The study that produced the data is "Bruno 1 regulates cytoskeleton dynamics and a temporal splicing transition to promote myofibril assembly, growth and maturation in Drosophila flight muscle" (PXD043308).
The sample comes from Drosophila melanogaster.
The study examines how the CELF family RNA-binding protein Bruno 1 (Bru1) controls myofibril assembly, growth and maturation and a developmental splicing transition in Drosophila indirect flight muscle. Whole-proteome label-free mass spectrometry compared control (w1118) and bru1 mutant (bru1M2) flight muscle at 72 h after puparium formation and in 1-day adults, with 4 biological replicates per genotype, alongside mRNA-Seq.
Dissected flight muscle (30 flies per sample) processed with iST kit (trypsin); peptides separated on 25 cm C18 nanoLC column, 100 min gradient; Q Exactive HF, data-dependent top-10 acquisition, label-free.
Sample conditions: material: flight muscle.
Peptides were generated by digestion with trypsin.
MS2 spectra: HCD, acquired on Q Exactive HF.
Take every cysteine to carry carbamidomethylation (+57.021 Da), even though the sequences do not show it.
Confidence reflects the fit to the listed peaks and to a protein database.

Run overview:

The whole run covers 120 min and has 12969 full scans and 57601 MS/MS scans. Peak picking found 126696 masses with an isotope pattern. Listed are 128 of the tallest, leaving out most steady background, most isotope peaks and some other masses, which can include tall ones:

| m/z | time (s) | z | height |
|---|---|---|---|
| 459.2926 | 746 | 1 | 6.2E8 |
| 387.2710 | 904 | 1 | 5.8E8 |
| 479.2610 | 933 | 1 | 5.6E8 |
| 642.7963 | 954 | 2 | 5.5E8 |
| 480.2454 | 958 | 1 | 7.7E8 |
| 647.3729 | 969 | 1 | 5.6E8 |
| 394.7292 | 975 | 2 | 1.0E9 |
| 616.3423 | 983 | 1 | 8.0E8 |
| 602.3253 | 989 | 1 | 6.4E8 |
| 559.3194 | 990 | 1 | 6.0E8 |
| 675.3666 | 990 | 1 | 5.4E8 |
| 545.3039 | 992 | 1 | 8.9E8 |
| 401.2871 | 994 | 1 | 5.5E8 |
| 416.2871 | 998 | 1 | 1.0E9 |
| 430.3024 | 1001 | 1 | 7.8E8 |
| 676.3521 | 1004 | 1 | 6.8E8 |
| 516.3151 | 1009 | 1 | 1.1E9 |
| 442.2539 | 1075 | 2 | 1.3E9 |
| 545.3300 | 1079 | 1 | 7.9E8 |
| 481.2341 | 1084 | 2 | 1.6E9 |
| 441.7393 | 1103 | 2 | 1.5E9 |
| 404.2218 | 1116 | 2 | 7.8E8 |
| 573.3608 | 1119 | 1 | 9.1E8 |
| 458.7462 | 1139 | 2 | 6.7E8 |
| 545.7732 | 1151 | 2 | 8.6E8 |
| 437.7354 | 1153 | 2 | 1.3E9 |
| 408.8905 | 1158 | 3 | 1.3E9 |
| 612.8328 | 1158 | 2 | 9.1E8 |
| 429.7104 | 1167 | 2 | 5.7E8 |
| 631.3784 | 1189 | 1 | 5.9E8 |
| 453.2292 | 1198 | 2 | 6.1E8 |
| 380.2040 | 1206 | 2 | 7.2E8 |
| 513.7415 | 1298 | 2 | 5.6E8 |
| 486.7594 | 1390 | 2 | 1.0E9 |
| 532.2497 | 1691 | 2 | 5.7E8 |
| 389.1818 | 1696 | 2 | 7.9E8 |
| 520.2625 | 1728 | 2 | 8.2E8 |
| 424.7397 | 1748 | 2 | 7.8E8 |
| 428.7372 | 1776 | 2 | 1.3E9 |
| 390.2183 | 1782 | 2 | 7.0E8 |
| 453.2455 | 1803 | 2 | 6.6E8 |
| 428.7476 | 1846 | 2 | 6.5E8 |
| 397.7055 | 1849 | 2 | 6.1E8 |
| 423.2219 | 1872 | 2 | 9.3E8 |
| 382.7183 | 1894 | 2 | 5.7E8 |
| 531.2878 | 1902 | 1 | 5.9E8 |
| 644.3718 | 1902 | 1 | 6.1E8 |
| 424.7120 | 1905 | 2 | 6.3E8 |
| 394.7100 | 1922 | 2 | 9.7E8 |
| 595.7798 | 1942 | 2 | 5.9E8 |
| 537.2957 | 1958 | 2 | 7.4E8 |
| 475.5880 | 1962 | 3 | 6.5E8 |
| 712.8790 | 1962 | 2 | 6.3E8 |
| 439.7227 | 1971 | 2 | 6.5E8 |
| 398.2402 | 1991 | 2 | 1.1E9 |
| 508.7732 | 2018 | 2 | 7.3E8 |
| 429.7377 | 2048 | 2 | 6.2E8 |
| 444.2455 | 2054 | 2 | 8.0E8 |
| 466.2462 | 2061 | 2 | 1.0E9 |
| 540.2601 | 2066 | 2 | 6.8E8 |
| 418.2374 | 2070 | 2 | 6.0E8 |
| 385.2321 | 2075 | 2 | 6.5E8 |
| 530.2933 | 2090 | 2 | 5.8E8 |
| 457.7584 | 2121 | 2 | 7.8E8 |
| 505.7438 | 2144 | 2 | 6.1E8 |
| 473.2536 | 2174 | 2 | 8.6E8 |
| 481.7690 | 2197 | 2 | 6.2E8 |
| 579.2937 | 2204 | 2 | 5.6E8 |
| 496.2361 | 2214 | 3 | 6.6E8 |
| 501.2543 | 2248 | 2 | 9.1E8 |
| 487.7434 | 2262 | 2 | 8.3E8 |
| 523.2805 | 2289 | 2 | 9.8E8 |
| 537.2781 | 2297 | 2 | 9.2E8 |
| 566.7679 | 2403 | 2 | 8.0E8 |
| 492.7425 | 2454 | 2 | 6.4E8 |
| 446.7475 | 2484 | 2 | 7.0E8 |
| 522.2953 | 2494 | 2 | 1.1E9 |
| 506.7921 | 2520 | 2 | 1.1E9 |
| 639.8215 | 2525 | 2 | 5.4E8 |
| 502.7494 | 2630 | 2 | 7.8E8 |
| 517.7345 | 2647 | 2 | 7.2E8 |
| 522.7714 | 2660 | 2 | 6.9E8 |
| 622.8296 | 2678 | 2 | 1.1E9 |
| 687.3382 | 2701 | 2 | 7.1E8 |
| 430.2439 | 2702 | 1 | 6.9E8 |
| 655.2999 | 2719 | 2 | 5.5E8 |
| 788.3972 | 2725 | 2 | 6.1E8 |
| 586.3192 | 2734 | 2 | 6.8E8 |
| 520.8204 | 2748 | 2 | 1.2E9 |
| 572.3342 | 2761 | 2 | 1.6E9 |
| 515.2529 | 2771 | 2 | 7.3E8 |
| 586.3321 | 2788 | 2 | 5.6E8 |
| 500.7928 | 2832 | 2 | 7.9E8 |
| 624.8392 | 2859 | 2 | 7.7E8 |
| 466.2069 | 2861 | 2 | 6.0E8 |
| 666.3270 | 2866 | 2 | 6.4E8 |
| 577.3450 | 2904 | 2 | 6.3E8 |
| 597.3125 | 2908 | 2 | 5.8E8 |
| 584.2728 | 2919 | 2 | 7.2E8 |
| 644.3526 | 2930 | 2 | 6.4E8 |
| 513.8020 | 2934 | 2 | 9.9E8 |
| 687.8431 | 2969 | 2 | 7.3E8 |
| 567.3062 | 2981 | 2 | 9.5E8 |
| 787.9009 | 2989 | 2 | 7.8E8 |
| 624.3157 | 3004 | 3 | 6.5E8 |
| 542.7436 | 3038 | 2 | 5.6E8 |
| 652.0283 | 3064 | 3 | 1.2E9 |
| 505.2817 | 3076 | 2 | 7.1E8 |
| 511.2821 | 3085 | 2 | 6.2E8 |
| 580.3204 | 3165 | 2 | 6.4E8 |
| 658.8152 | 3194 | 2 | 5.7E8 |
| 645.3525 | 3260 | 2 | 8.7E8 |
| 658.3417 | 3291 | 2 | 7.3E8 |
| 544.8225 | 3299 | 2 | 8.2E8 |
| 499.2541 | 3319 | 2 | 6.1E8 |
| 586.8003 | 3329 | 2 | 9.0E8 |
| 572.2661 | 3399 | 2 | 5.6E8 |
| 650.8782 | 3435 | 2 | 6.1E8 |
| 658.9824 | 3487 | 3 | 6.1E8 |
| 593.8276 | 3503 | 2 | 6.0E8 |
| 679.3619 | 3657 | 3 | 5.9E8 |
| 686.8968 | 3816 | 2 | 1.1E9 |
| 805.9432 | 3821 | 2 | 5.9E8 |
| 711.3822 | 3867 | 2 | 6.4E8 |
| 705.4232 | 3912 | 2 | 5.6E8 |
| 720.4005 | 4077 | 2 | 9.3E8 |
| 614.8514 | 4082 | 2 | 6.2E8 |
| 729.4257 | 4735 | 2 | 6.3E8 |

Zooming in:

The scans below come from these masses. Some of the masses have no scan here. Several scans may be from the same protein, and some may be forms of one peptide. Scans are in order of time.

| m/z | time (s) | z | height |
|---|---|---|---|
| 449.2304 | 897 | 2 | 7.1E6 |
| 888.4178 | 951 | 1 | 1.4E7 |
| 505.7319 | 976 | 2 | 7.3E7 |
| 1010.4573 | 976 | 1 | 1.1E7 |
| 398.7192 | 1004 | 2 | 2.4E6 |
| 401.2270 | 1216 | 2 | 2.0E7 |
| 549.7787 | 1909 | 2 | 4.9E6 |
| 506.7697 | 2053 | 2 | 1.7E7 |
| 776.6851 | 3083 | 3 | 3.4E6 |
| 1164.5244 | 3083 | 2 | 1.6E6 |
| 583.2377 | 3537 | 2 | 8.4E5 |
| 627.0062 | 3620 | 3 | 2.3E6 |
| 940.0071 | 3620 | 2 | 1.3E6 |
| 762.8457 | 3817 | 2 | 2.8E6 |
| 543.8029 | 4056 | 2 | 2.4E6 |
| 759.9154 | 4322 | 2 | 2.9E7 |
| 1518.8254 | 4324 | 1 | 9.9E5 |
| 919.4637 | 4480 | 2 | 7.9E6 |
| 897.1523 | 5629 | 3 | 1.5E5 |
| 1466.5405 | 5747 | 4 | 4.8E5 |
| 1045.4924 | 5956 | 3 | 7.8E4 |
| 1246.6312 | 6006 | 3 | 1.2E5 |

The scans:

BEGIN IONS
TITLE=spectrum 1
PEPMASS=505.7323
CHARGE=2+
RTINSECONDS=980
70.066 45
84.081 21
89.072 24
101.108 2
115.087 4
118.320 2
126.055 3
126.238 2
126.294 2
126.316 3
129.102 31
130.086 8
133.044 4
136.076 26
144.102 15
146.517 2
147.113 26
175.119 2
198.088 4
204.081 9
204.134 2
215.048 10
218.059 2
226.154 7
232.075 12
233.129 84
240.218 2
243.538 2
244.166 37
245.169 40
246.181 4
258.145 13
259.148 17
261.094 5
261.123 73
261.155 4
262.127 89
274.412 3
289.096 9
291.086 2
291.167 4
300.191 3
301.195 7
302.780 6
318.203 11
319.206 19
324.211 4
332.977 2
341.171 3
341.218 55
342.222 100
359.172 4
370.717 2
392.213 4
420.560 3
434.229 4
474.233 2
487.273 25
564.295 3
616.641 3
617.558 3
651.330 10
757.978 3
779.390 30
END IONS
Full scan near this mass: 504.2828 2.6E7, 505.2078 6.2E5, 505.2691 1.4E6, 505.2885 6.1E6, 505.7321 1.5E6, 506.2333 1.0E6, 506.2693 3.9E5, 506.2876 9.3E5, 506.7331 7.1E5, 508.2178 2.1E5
Candidate sequences:
1. ACGASTATGSK, 90%
From: 2-oxoglutarate dehydrogenase, mitochondrial (Ogdh1, A8JNU6)
Peak assignments:
147.113	y(1)+
291.167	y(3)+
392.213	y(4)+
564.295	y(6)+
651.330	y(7)+
779.390	y(9)+
232.075	b(2)+
289.096	b(3)+
129.102	y(1)-H2O+
130.086	y(1)-NH3+
204.081	a(2)+
84.081	imm. K-NH3
101.108	imm. K
133.044	imm. C(cam)

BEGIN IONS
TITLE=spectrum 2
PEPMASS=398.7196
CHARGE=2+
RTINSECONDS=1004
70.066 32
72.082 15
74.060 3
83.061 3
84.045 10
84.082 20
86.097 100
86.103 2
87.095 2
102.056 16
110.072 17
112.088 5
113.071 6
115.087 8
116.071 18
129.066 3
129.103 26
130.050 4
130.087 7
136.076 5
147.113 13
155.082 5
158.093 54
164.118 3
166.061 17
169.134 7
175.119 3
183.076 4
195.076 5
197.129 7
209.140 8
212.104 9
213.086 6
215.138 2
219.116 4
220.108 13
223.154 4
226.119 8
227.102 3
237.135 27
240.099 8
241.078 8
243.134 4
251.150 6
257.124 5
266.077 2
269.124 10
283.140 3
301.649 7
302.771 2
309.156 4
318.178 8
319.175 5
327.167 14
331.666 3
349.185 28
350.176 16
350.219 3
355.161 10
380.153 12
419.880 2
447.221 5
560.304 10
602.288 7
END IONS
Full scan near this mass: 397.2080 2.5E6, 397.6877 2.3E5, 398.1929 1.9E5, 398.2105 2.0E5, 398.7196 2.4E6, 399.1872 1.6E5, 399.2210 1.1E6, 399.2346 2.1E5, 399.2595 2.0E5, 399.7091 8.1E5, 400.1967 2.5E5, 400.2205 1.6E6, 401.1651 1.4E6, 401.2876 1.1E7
Candidate sequences:
1. VHLEGNK, 99%
From: 5'-nucleotidase (NT5E-2, Q8SZY4)
Peak assignments:
147.113	y(1)+
318.178	y(3)+
447.221	y(4)+
560.304	y(5)+
349.185	y(6)++
237.135	b(2)+
350.219	b(3)+
129.103	y(1)-H2O+
130.087	y(1)-NH3+
209.140	a(2)+
72.082	imm. V
84.045	imm. E-H2O
84.082	imm. K-NH3
86.097	imm. L/I
102.056	imm. E
110.072	imm. H

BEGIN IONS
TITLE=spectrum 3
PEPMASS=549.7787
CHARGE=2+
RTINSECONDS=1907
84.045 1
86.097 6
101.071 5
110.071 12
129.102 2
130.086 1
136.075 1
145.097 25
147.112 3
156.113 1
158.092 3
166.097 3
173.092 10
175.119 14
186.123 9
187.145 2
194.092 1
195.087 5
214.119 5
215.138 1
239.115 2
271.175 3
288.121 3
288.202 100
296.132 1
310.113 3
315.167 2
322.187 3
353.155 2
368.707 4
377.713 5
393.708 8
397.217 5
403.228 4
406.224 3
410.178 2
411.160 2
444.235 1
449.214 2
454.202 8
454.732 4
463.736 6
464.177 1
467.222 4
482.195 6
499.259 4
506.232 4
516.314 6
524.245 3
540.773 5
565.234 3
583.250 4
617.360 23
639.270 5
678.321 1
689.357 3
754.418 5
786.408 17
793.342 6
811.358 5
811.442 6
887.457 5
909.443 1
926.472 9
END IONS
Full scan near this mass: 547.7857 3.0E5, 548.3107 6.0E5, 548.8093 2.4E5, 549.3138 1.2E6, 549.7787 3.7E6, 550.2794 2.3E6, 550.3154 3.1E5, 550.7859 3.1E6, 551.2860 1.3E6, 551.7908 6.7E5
Candidate sequences:
1. TADGHTIDLR, 99%
From: Larval serum protein 1 beta chain (Lsp1beta, P11996)
Peak assignments:
175.119	y(1)+
288.202	y(2)+
403.228	y(3)+
516.314	y(4)+
617.360	y(5)+
754.418	y(6)+
377.713	y(6)++
811.442	y(7)+
406.224	y(7)++
926.472	y(8)+
463.736	y(8)++
499.259	y(9)++
173.092	b(2)+
288.121	b(3)+
482.195	b(5)+
583.250	b(6)+
811.358	b(8)+
158.092	y(1)-NH3+
271.175	y(2)-NH3+
368.707	y(6)-H2O++
397.217	y(7)-H2O++
909.443	y(8)-NH3+
454.732	y(8)-H2O++
565.234	b(6)-H2O+
678.321	b(7)-H2O+
793.342	b(8)-H2O+
145.097	a(2)+
454.202	a(5)+
540.773	prec-H2O++
187.145	int(TI-CO)
195.087	int(GH)
215.138	int(TI)
239.115	int(HT)
296.132	int(GHT)
310.113	int(DGH)
411.160	int(DGHT)
467.222	int(HTID)
86.097	imm. L/I
110.071	imm. H

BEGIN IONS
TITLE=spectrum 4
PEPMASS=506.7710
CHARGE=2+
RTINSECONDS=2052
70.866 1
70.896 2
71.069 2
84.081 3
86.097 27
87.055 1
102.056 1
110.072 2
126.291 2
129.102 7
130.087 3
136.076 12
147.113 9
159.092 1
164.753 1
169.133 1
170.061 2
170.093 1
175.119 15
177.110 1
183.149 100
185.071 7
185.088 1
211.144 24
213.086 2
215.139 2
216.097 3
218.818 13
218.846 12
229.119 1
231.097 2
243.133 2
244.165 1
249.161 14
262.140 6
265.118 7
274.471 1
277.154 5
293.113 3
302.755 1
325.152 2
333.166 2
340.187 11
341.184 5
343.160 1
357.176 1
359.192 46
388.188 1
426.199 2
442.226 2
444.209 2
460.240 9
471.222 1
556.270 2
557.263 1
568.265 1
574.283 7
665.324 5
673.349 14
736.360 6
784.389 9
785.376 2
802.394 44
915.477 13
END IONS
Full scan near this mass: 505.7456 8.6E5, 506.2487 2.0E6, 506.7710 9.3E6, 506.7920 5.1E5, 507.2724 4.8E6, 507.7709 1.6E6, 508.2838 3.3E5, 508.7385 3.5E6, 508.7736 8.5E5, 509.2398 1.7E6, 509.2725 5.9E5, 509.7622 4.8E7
Candidate sequences:
1. PIEVNTPDK, 99%
From: LD46156p (CG10527, Q8MR08)
Peak assignments:
147.113	y(1)+
262.140	y(2)+
359.192	y(3)+
460.240	y(4)+
574.283	y(5)+
673.349	y(6)+
802.394	y(7)+
915.477	y(8)+
211.144	b(2)+
340.187	b(3)+
129.102	y(1)-H2O+
130.087	y(1)-NH3+
341.184	y(3)-H2O+
442.226	y(4)-H2O+
556.270	y(5)-H2O+
784.389	y(7)-H2O+
183.149	a(2)+
213.086	int(PD)
215.139	int(IE-CO)
216.097	int(NT)
229.119	int(EV)
243.133	int(IE)
325.152	int(EVN-H2O)
343.160	int(EVN)
444.209	int(EVNT)
84.081	imm. K-NH3
86.097	imm. L/I
87.055	imm. N
102.056	imm. E

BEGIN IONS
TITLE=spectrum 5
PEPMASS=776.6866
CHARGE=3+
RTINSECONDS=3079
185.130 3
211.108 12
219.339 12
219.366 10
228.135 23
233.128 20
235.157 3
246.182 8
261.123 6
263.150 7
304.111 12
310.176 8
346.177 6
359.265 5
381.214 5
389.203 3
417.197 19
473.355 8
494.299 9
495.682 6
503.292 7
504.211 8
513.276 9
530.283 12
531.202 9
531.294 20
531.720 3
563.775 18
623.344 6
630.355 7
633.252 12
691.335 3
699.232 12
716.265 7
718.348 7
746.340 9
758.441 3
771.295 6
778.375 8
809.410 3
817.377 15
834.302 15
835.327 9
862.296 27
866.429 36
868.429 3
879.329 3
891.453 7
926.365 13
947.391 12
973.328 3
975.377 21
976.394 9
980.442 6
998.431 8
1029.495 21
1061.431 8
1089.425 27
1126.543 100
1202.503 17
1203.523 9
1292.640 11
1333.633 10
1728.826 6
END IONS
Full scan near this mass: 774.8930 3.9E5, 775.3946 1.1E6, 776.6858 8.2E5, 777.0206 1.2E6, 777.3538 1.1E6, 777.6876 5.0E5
Candidate sequences:
1. VQPSHGCCYIPYGGEELAYK, 99%
From: LD46156p (CG10527, Q8MR08)
Peak assignments:
310.176	y(2)+
381.214	y(3)+
494.299	y(4)+
623.344	y(5)+
809.410	y(7)+
866.429	y(8)+
1029.495	y(9)+
1126.543	y(10)+
563.775	y(10)++
228.135	b(2)+
926.365	b(8)+
1089.425	b(9)+
1202.503	b(10)+
211.108	b(2)-NH3+
1061.431	a(9)+
504.211	int(PYGGE)
633.252	int(PYGGEE)
699.232	int(PSHGCC)

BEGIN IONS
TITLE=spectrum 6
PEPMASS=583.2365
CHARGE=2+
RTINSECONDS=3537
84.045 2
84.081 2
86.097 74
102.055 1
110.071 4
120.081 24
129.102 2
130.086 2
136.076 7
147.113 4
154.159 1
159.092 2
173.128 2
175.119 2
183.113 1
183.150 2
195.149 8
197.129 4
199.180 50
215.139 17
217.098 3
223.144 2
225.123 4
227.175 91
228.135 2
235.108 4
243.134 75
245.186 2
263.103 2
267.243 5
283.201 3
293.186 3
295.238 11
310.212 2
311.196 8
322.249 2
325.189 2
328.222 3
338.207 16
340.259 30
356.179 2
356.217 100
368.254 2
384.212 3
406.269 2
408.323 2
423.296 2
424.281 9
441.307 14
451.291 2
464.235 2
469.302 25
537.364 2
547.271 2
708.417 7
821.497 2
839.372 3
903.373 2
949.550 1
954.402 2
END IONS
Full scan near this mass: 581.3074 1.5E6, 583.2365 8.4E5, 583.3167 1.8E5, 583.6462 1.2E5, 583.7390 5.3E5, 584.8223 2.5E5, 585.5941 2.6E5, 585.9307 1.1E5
Candidate sequences:
1. FDYEM(+15.99)WMK, 85%
From: Larval serum protein 1 beta chain (Lsp1beta, P11996) (or a close relative)
Peak assignments:
147.113	y(1)+
464.235	y(3)+
903.373	y(6)+
263.103	b(2)+
129.102	y(1)-H2O+
130.086	y(1)-NH3+
547.271	y(4)-CH4SO+
839.372	y(6)-CH4SO+
954.402	y(7)-CH4SO+
235.108	a(2)+
84.045	imm. E-H2O
84.081	imm. K-NH3
102.055	imm. E
120.081	imm. F
136.076	imm. Y
159.092	imm. W

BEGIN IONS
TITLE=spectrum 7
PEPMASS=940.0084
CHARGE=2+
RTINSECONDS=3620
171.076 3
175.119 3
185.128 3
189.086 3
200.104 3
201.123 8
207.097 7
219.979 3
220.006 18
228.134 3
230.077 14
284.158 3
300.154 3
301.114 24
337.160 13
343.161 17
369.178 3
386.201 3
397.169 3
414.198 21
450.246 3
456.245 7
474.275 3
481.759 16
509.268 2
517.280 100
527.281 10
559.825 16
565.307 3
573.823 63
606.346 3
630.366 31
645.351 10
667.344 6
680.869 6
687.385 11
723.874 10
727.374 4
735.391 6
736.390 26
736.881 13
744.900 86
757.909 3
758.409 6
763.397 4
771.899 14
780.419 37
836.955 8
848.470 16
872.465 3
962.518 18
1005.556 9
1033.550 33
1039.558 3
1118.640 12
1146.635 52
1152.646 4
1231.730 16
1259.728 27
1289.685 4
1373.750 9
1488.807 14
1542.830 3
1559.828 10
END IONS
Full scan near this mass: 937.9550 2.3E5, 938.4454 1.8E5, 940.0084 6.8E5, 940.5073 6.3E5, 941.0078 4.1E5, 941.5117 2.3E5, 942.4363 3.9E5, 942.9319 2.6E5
Candidate sequences:
1. AQHIRELNALLNDAIST, 99%
From: 2-oxoglutarate dehydrogenase, mitochondrial (Ogdh1, A8JNU6)
Peak assignments:
207.097	y(2)+
1542.830	y(14)+
200.104	b(2)+
337.160	b(3)+
450.246	b(4)+
606.346	b(5)+
735.391	b(6)+
848.470	b(7)+
962.518	b(8)+
481.759	b(8)++
1033.550	b(9)+
517.280	b(9)++
1146.635	b(10)+
573.823	b(10)++
1259.728	b(11)+
630.366	b(11)++
1373.750	b(12)+
687.385	b(12)++
1488.807	b(13)+
744.900	b(13)++
1559.828	b(14)+
780.419	b(14)++
836.955	b(15)++
189.086	y(2)-H2O+
565.307	b(10)-NH3++
736.390	b(13)-NH3++
771.899	b(14)-NH3++
1005.556	a(9)+
1118.640	a(10)+
1231.730	a(11)+
185.128	int(AL)
201.123	int(IS)
228.134	int(LN)
230.077	int(ND)
300.154	int(DAI)
301.114	int(NDA)
343.161	int(LND)
414.198	int(LNDA)
456.245	int(LLND)

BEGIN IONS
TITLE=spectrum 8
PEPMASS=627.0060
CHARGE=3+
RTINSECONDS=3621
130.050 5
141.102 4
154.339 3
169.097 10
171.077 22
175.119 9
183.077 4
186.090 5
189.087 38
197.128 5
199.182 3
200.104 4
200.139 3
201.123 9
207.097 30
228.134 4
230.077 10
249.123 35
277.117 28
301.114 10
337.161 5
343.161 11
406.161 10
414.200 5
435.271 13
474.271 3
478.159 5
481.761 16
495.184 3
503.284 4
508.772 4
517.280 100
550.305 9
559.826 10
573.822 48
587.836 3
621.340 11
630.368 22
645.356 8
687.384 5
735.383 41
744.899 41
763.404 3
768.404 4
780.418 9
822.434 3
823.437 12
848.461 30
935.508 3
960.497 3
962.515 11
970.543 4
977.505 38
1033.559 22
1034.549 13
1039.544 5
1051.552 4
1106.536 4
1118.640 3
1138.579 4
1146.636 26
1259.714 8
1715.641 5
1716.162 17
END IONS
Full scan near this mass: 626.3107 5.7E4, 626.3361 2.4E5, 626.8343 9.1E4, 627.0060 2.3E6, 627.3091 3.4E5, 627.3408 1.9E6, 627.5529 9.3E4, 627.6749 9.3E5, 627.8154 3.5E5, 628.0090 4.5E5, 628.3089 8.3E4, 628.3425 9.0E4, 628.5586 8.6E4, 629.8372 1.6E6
The same neutral mass as scan 7, at another charge and at about the same time. The peaks in common include that scan's b(10)+, b(10)++, b(11)+, b(11)++, b(12)++, b(13)++, b(14)++ and y(2)+.
Candidate sequences:
1. AQHIRELNALLNDAIST, 99%
From: 2-oxoglutarate dehydrogenase, mitochondrial (Ogdh1, A8JNU6)
Peak assignments:
207.097	y(2)+
200.104	b(2)+
337.161	b(3)+
735.383	b(6)+
962.515	b(8)+
481.761	b(8)++
1033.559	b(9)+
517.280	b(9)++
1146.636	b(10)+
573.822	b(10)++
1259.714	b(11)+
630.368	b(11)++
687.384	b(12)++
744.899	b(13)++
780.418	b(14)++
189.087	y(2)-H2O+
183.077	b(2)-NH3+
508.772	b(9)-NH3++
1118.640	a(10)+
200.139	int(LN-CO)
201.123	int(IS)
228.134	int(LN)
230.077	int(ND)
301.114	int(NDA)
343.161	int(LND)
414.200	int(LNDA)

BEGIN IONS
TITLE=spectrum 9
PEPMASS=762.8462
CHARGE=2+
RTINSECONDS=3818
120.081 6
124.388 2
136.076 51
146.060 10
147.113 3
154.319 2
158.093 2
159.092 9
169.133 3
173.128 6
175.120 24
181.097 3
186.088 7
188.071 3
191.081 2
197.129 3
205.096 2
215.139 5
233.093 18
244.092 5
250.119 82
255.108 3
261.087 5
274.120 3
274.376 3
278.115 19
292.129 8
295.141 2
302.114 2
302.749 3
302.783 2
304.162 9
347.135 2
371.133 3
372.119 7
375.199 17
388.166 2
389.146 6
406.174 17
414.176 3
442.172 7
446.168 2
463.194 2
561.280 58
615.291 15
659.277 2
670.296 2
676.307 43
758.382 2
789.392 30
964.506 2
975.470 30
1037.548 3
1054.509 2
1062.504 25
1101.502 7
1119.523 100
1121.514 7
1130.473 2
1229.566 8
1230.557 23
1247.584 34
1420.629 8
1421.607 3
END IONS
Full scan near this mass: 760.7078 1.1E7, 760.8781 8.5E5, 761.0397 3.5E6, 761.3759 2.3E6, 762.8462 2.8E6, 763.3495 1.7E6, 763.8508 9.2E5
Candidate sequences:
1. NYQGSWLDWAER, 99%
From: Uncharacterized protein, isoform C (BcDNA:RE30346, Q9VCD9)
Peak assignments:
175.120	y(1)+
304.162	y(2)+
375.199	y(3)+
561.280	y(4)+
676.307	y(5)+
789.392	y(6)+
975.470	y(7)+
1062.504	y(8)+
1119.523	y(9)+
1247.584	y(10)+
278.115	b(2)+
406.174	b(3)+
463.194	b(4)+
158.093	y(1)-NH3+
659.277	y(5)-NH3+
1229.566	y(10)-H2O+
1230.557	y(10)-NH3+
615.291	y(10)-H2O++
261.087	b(2)-NH3+
388.166	b(3)-H2O+
389.146	b(3)-NH3+
446.168	b(4)-NH3+
250.119	a(2)+
186.088	int(QG)
274.120	int(SW)
292.129	int(YQ)
302.114	int(DW)
136.076	imm. Y
159.092	imm. W

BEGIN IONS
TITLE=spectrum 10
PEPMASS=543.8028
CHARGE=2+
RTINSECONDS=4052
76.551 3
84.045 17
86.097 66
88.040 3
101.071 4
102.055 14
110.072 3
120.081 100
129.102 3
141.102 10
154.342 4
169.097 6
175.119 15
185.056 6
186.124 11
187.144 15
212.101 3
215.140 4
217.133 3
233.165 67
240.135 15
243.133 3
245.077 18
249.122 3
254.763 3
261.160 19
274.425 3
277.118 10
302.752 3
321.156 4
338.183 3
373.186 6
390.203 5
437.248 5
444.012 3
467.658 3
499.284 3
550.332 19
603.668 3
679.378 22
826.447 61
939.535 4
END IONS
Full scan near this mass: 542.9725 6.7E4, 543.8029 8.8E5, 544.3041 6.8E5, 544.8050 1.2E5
Candidate sequences:
1. FLFEIVYR, 99%
From: Larval serum protein 1 beta chain (Lsp1beta, P11996) (or a close relative)
Peak assignments:
175.119	y(1)+
338.183	y(2)+
437.248	y(3)+
550.332	y(4)+
679.378	y(5)+
826.447	y(6)+
939.535	y(7)+
261.160	b(2)+
321.156	y(2)-NH3+
233.165	a(2)+
215.140	int(EI-CO)
243.133	int(EI)
249.122	int(FE-CO)
277.118	int(FE)
390.203	int(LFE)
84.045	imm. E-H2O
86.097	imm. L/I
102.055	imm. E
120.081	imm. F

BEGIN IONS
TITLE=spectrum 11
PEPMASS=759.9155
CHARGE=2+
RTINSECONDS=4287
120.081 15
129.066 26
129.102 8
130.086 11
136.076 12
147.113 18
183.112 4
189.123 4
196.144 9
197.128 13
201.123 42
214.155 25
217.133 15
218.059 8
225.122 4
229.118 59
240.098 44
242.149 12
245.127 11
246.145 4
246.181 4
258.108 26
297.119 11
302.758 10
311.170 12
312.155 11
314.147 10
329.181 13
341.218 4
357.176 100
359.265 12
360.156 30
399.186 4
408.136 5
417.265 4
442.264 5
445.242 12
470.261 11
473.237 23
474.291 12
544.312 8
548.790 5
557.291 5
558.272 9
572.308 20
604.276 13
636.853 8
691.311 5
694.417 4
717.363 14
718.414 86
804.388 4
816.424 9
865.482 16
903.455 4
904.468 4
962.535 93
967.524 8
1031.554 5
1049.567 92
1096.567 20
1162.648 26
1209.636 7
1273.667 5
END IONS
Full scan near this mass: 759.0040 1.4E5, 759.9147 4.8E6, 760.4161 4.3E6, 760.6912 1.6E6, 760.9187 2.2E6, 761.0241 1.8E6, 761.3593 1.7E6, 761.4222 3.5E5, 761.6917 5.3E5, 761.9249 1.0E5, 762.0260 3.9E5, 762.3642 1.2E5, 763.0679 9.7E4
Candidate sequences:
1. VEQISPFPFDLVK, 99%
From: 2-oxoglutarate dehydrogenase, mitochondrial (Ogdh1, A8JNU6)
Peak assignments:
147.113	y(1)+
246.181	y(2)+
359.265	y(3)+
474.291	y(4)+
718.414	y(6)+
865.482	y(7)+
962.535	y(8)+
1049.567	y(9)+
1162.648	y(10)+
229.118	b(2)+
357.176	b(3)+
470.261	b(4)+
557.291	b(5)+
129.102	y(1)-H2O+
130.086	y(1)-NH3+
1031.554	y(9)-H2O+
636.853	y(11)-H2O++
201.123	a(2)+
329.181	a(3)+
442.264	a(4)+
214.155	int(QI-CO)
217.133	int(PF-CO)
240.098	int(EQ-H2O)
242.149	int(QI)
245.127	int(PF)
258.108	int(EQ)
360.156	int(PFD)
445.242	int(ISPF)
473.237	int(PFDL)
572.308	int(PFDLV)
604.276	int(PFPFD)
717.363	int(PFPFDL)
120.081	imm. F

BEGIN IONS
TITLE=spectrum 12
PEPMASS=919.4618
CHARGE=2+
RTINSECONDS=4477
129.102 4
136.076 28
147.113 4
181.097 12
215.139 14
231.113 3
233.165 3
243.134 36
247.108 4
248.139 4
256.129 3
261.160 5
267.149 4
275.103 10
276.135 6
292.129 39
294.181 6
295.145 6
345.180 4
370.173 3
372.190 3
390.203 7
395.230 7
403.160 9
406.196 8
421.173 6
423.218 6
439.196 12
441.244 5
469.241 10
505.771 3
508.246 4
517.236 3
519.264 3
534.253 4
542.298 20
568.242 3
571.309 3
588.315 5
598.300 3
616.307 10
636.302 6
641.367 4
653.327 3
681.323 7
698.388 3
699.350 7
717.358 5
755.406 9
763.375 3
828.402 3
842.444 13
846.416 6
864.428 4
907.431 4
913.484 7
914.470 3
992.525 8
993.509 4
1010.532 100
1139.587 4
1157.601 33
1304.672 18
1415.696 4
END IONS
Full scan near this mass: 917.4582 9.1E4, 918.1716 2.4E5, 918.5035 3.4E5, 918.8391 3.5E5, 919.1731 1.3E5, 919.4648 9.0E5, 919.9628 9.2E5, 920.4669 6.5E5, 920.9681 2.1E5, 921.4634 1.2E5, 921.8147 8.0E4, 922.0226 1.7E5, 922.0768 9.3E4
Candidate sequences:
1. LEYQFFPASGGVFTFK, 99%
From: LD46156p (CG10527, Q8MR08)
Peak assignments:
147.113	y(1)+
294.181	y(2)+
395.230	y(3)+
542.298	y(4)+
641.367	y(5)+
698.388	y(6)+
755.406	y(7)+
842.444	y(8)+
913.484	y(9)+
1010.532	y(10)+
505.771	y(10)++
1157.601	y(11)+
1304.672	y(12)+
243.134	b(2)+
406.196	b(3)+
534.253	b(4)+
681.323	b(5)+
828.402	b(6)+
129.102	y(1)-H2O+
992.525	y(10)-H2O+
993.509	y(10)-NH3+
1139.587	y(11)-H2O+
1415.696	y(13)-NH3+
517.236	b(4)-NH3+
907.431	b(7)-H2O+
215.139	a(2)+
653.327	a(5)+
248.139	int(QF-CO)
256.129	int(PAS)
267.149	int(FF-CO)
276.135	int(QF)
292.129	int(YQ)
295.145	int(FF)
370.173	int(PASGG)
403.160	int(EYQ-H2O)
421.173	int(EYQ)
439.196	int(YQF)
469.241	int(PASGGV)
568.242	int(EYQF)
136.076	imm. Y

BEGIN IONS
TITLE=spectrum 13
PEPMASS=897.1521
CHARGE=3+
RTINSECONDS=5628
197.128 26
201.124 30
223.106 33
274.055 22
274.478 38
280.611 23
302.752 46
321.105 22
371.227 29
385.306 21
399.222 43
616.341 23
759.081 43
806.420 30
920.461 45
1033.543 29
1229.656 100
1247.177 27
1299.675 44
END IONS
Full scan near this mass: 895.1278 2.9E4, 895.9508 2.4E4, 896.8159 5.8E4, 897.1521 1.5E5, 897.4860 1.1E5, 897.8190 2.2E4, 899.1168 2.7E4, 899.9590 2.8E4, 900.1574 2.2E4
Candidate sequences:
1. VEGLIPFLNEVTFPVLACNLDLSK selected as M+1, 60%
From: 5'-nucleotidase (NT5E-2, Q8SZY4), if the peptide is right
Peak assignments:
920.461	y(8)+
1033.543	y(9)+
1229.656	y(11)+
399.222	b(4)+
201.124	a(2)+
371.227	a(4)+

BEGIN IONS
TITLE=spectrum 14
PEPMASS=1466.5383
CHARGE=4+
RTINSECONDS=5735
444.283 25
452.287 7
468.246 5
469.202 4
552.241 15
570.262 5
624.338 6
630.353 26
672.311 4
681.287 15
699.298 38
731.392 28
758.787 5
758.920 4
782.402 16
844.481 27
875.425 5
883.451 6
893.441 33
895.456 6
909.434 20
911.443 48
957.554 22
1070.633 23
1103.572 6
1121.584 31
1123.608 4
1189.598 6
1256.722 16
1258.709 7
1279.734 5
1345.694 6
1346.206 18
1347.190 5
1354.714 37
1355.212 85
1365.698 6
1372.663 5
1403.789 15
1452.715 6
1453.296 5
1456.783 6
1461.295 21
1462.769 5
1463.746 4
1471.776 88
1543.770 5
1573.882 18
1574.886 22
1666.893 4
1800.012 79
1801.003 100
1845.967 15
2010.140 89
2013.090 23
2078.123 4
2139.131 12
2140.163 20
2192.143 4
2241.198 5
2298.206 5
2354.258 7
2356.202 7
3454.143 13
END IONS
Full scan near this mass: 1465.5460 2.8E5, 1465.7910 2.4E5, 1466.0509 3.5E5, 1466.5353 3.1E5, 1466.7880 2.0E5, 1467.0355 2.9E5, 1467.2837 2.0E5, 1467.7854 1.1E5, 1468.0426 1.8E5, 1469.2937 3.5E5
Candidate sequences: none found

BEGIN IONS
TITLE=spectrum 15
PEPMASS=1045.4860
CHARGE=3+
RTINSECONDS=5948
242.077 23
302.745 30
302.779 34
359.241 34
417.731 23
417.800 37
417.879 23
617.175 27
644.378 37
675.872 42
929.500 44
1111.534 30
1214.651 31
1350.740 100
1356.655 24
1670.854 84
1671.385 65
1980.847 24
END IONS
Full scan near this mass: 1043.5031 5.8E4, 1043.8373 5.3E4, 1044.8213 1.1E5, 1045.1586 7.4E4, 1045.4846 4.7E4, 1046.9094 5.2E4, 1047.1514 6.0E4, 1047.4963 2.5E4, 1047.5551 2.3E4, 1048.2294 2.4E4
Candidate sequences: unassigned

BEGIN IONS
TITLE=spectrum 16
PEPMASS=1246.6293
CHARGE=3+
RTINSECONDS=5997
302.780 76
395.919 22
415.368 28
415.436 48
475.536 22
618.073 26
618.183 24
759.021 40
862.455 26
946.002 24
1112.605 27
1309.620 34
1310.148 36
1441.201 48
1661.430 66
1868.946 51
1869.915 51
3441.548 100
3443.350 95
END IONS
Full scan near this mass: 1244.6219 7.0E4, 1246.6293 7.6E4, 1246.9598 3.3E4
Candidate sequences: no peptide assigned

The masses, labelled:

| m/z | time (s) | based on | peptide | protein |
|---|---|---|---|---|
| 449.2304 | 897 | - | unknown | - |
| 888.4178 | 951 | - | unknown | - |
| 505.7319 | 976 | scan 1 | ACGASTATGSK | Ogdh1 |
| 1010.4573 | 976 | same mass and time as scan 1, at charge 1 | ACGASTATGSK | Ogdh1 |
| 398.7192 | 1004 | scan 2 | VHLEGNK | NT5E-2 |
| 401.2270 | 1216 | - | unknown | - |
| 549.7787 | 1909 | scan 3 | TADGHTIDLR | Lsp1beta |
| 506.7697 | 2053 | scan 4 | PIEVNTPDK | LD46156p (Q8MR08) |
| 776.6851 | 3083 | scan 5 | VQPSHGCCYIPYGGEELAYK | LD46156p (Q8MR08) |
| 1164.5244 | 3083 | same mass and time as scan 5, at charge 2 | VQPSHGCCYIPYGGEELAYK | LD46156p (Q8MR08) |
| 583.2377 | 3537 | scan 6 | FDYEM(+15.99)WMK | Lsp1beta (or a close relative) |
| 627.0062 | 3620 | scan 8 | AQHIRELNALLNDAIST | Ogdh1 |
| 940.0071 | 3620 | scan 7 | AQHIRELNALLNDAIST | Ogdh1 |
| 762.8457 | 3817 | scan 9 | NYQGSWLDWAER | Uncharacterized protein, isoform C (Q9VCD9) |
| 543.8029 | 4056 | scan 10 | FLFEIVYR | Lsp1beta (or a close relative) |
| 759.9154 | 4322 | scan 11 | VEQISPFPFDLVK | Ogdh1 |
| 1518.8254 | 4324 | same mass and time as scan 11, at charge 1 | VEQISPFPFDLVK | Ogdh1 |
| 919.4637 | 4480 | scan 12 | LEYQFFPASGGVFTFK | LD46156p (Q8MR08) |
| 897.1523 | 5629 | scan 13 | VEGLIPFLNEVTFPVLACNLDLSK selected as M+1 (uncertain) | NT5E-2, if the peptide is right |
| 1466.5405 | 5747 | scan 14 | unknown | - |
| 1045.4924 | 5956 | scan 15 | unknown | - |
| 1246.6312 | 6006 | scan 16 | unknown | - |

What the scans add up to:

- Scans 1, 7, 8 and 11: 3 peptides of 2-oxoglutarate dehydrogenase, mitochondrial (Ogdh1, A8JNU6). These scans cover residues 922-934 and 1078-1105 of its 1105 residues.
- Scans 3, 6 and 10: 3 peptides of Larval serum protein 1 beta chain (Lsp1beta, P11996). These scans cover residues 38-45, 180-187 and 414-423 of its 789 residues. 2 of the peptides could also come from a close relative.
- Scans 4, 5 and 12: 3 peptides of LD46156p (CG10527, Q8MR08). These scans cover residues 14-38 and 281-300 of its 308 residues.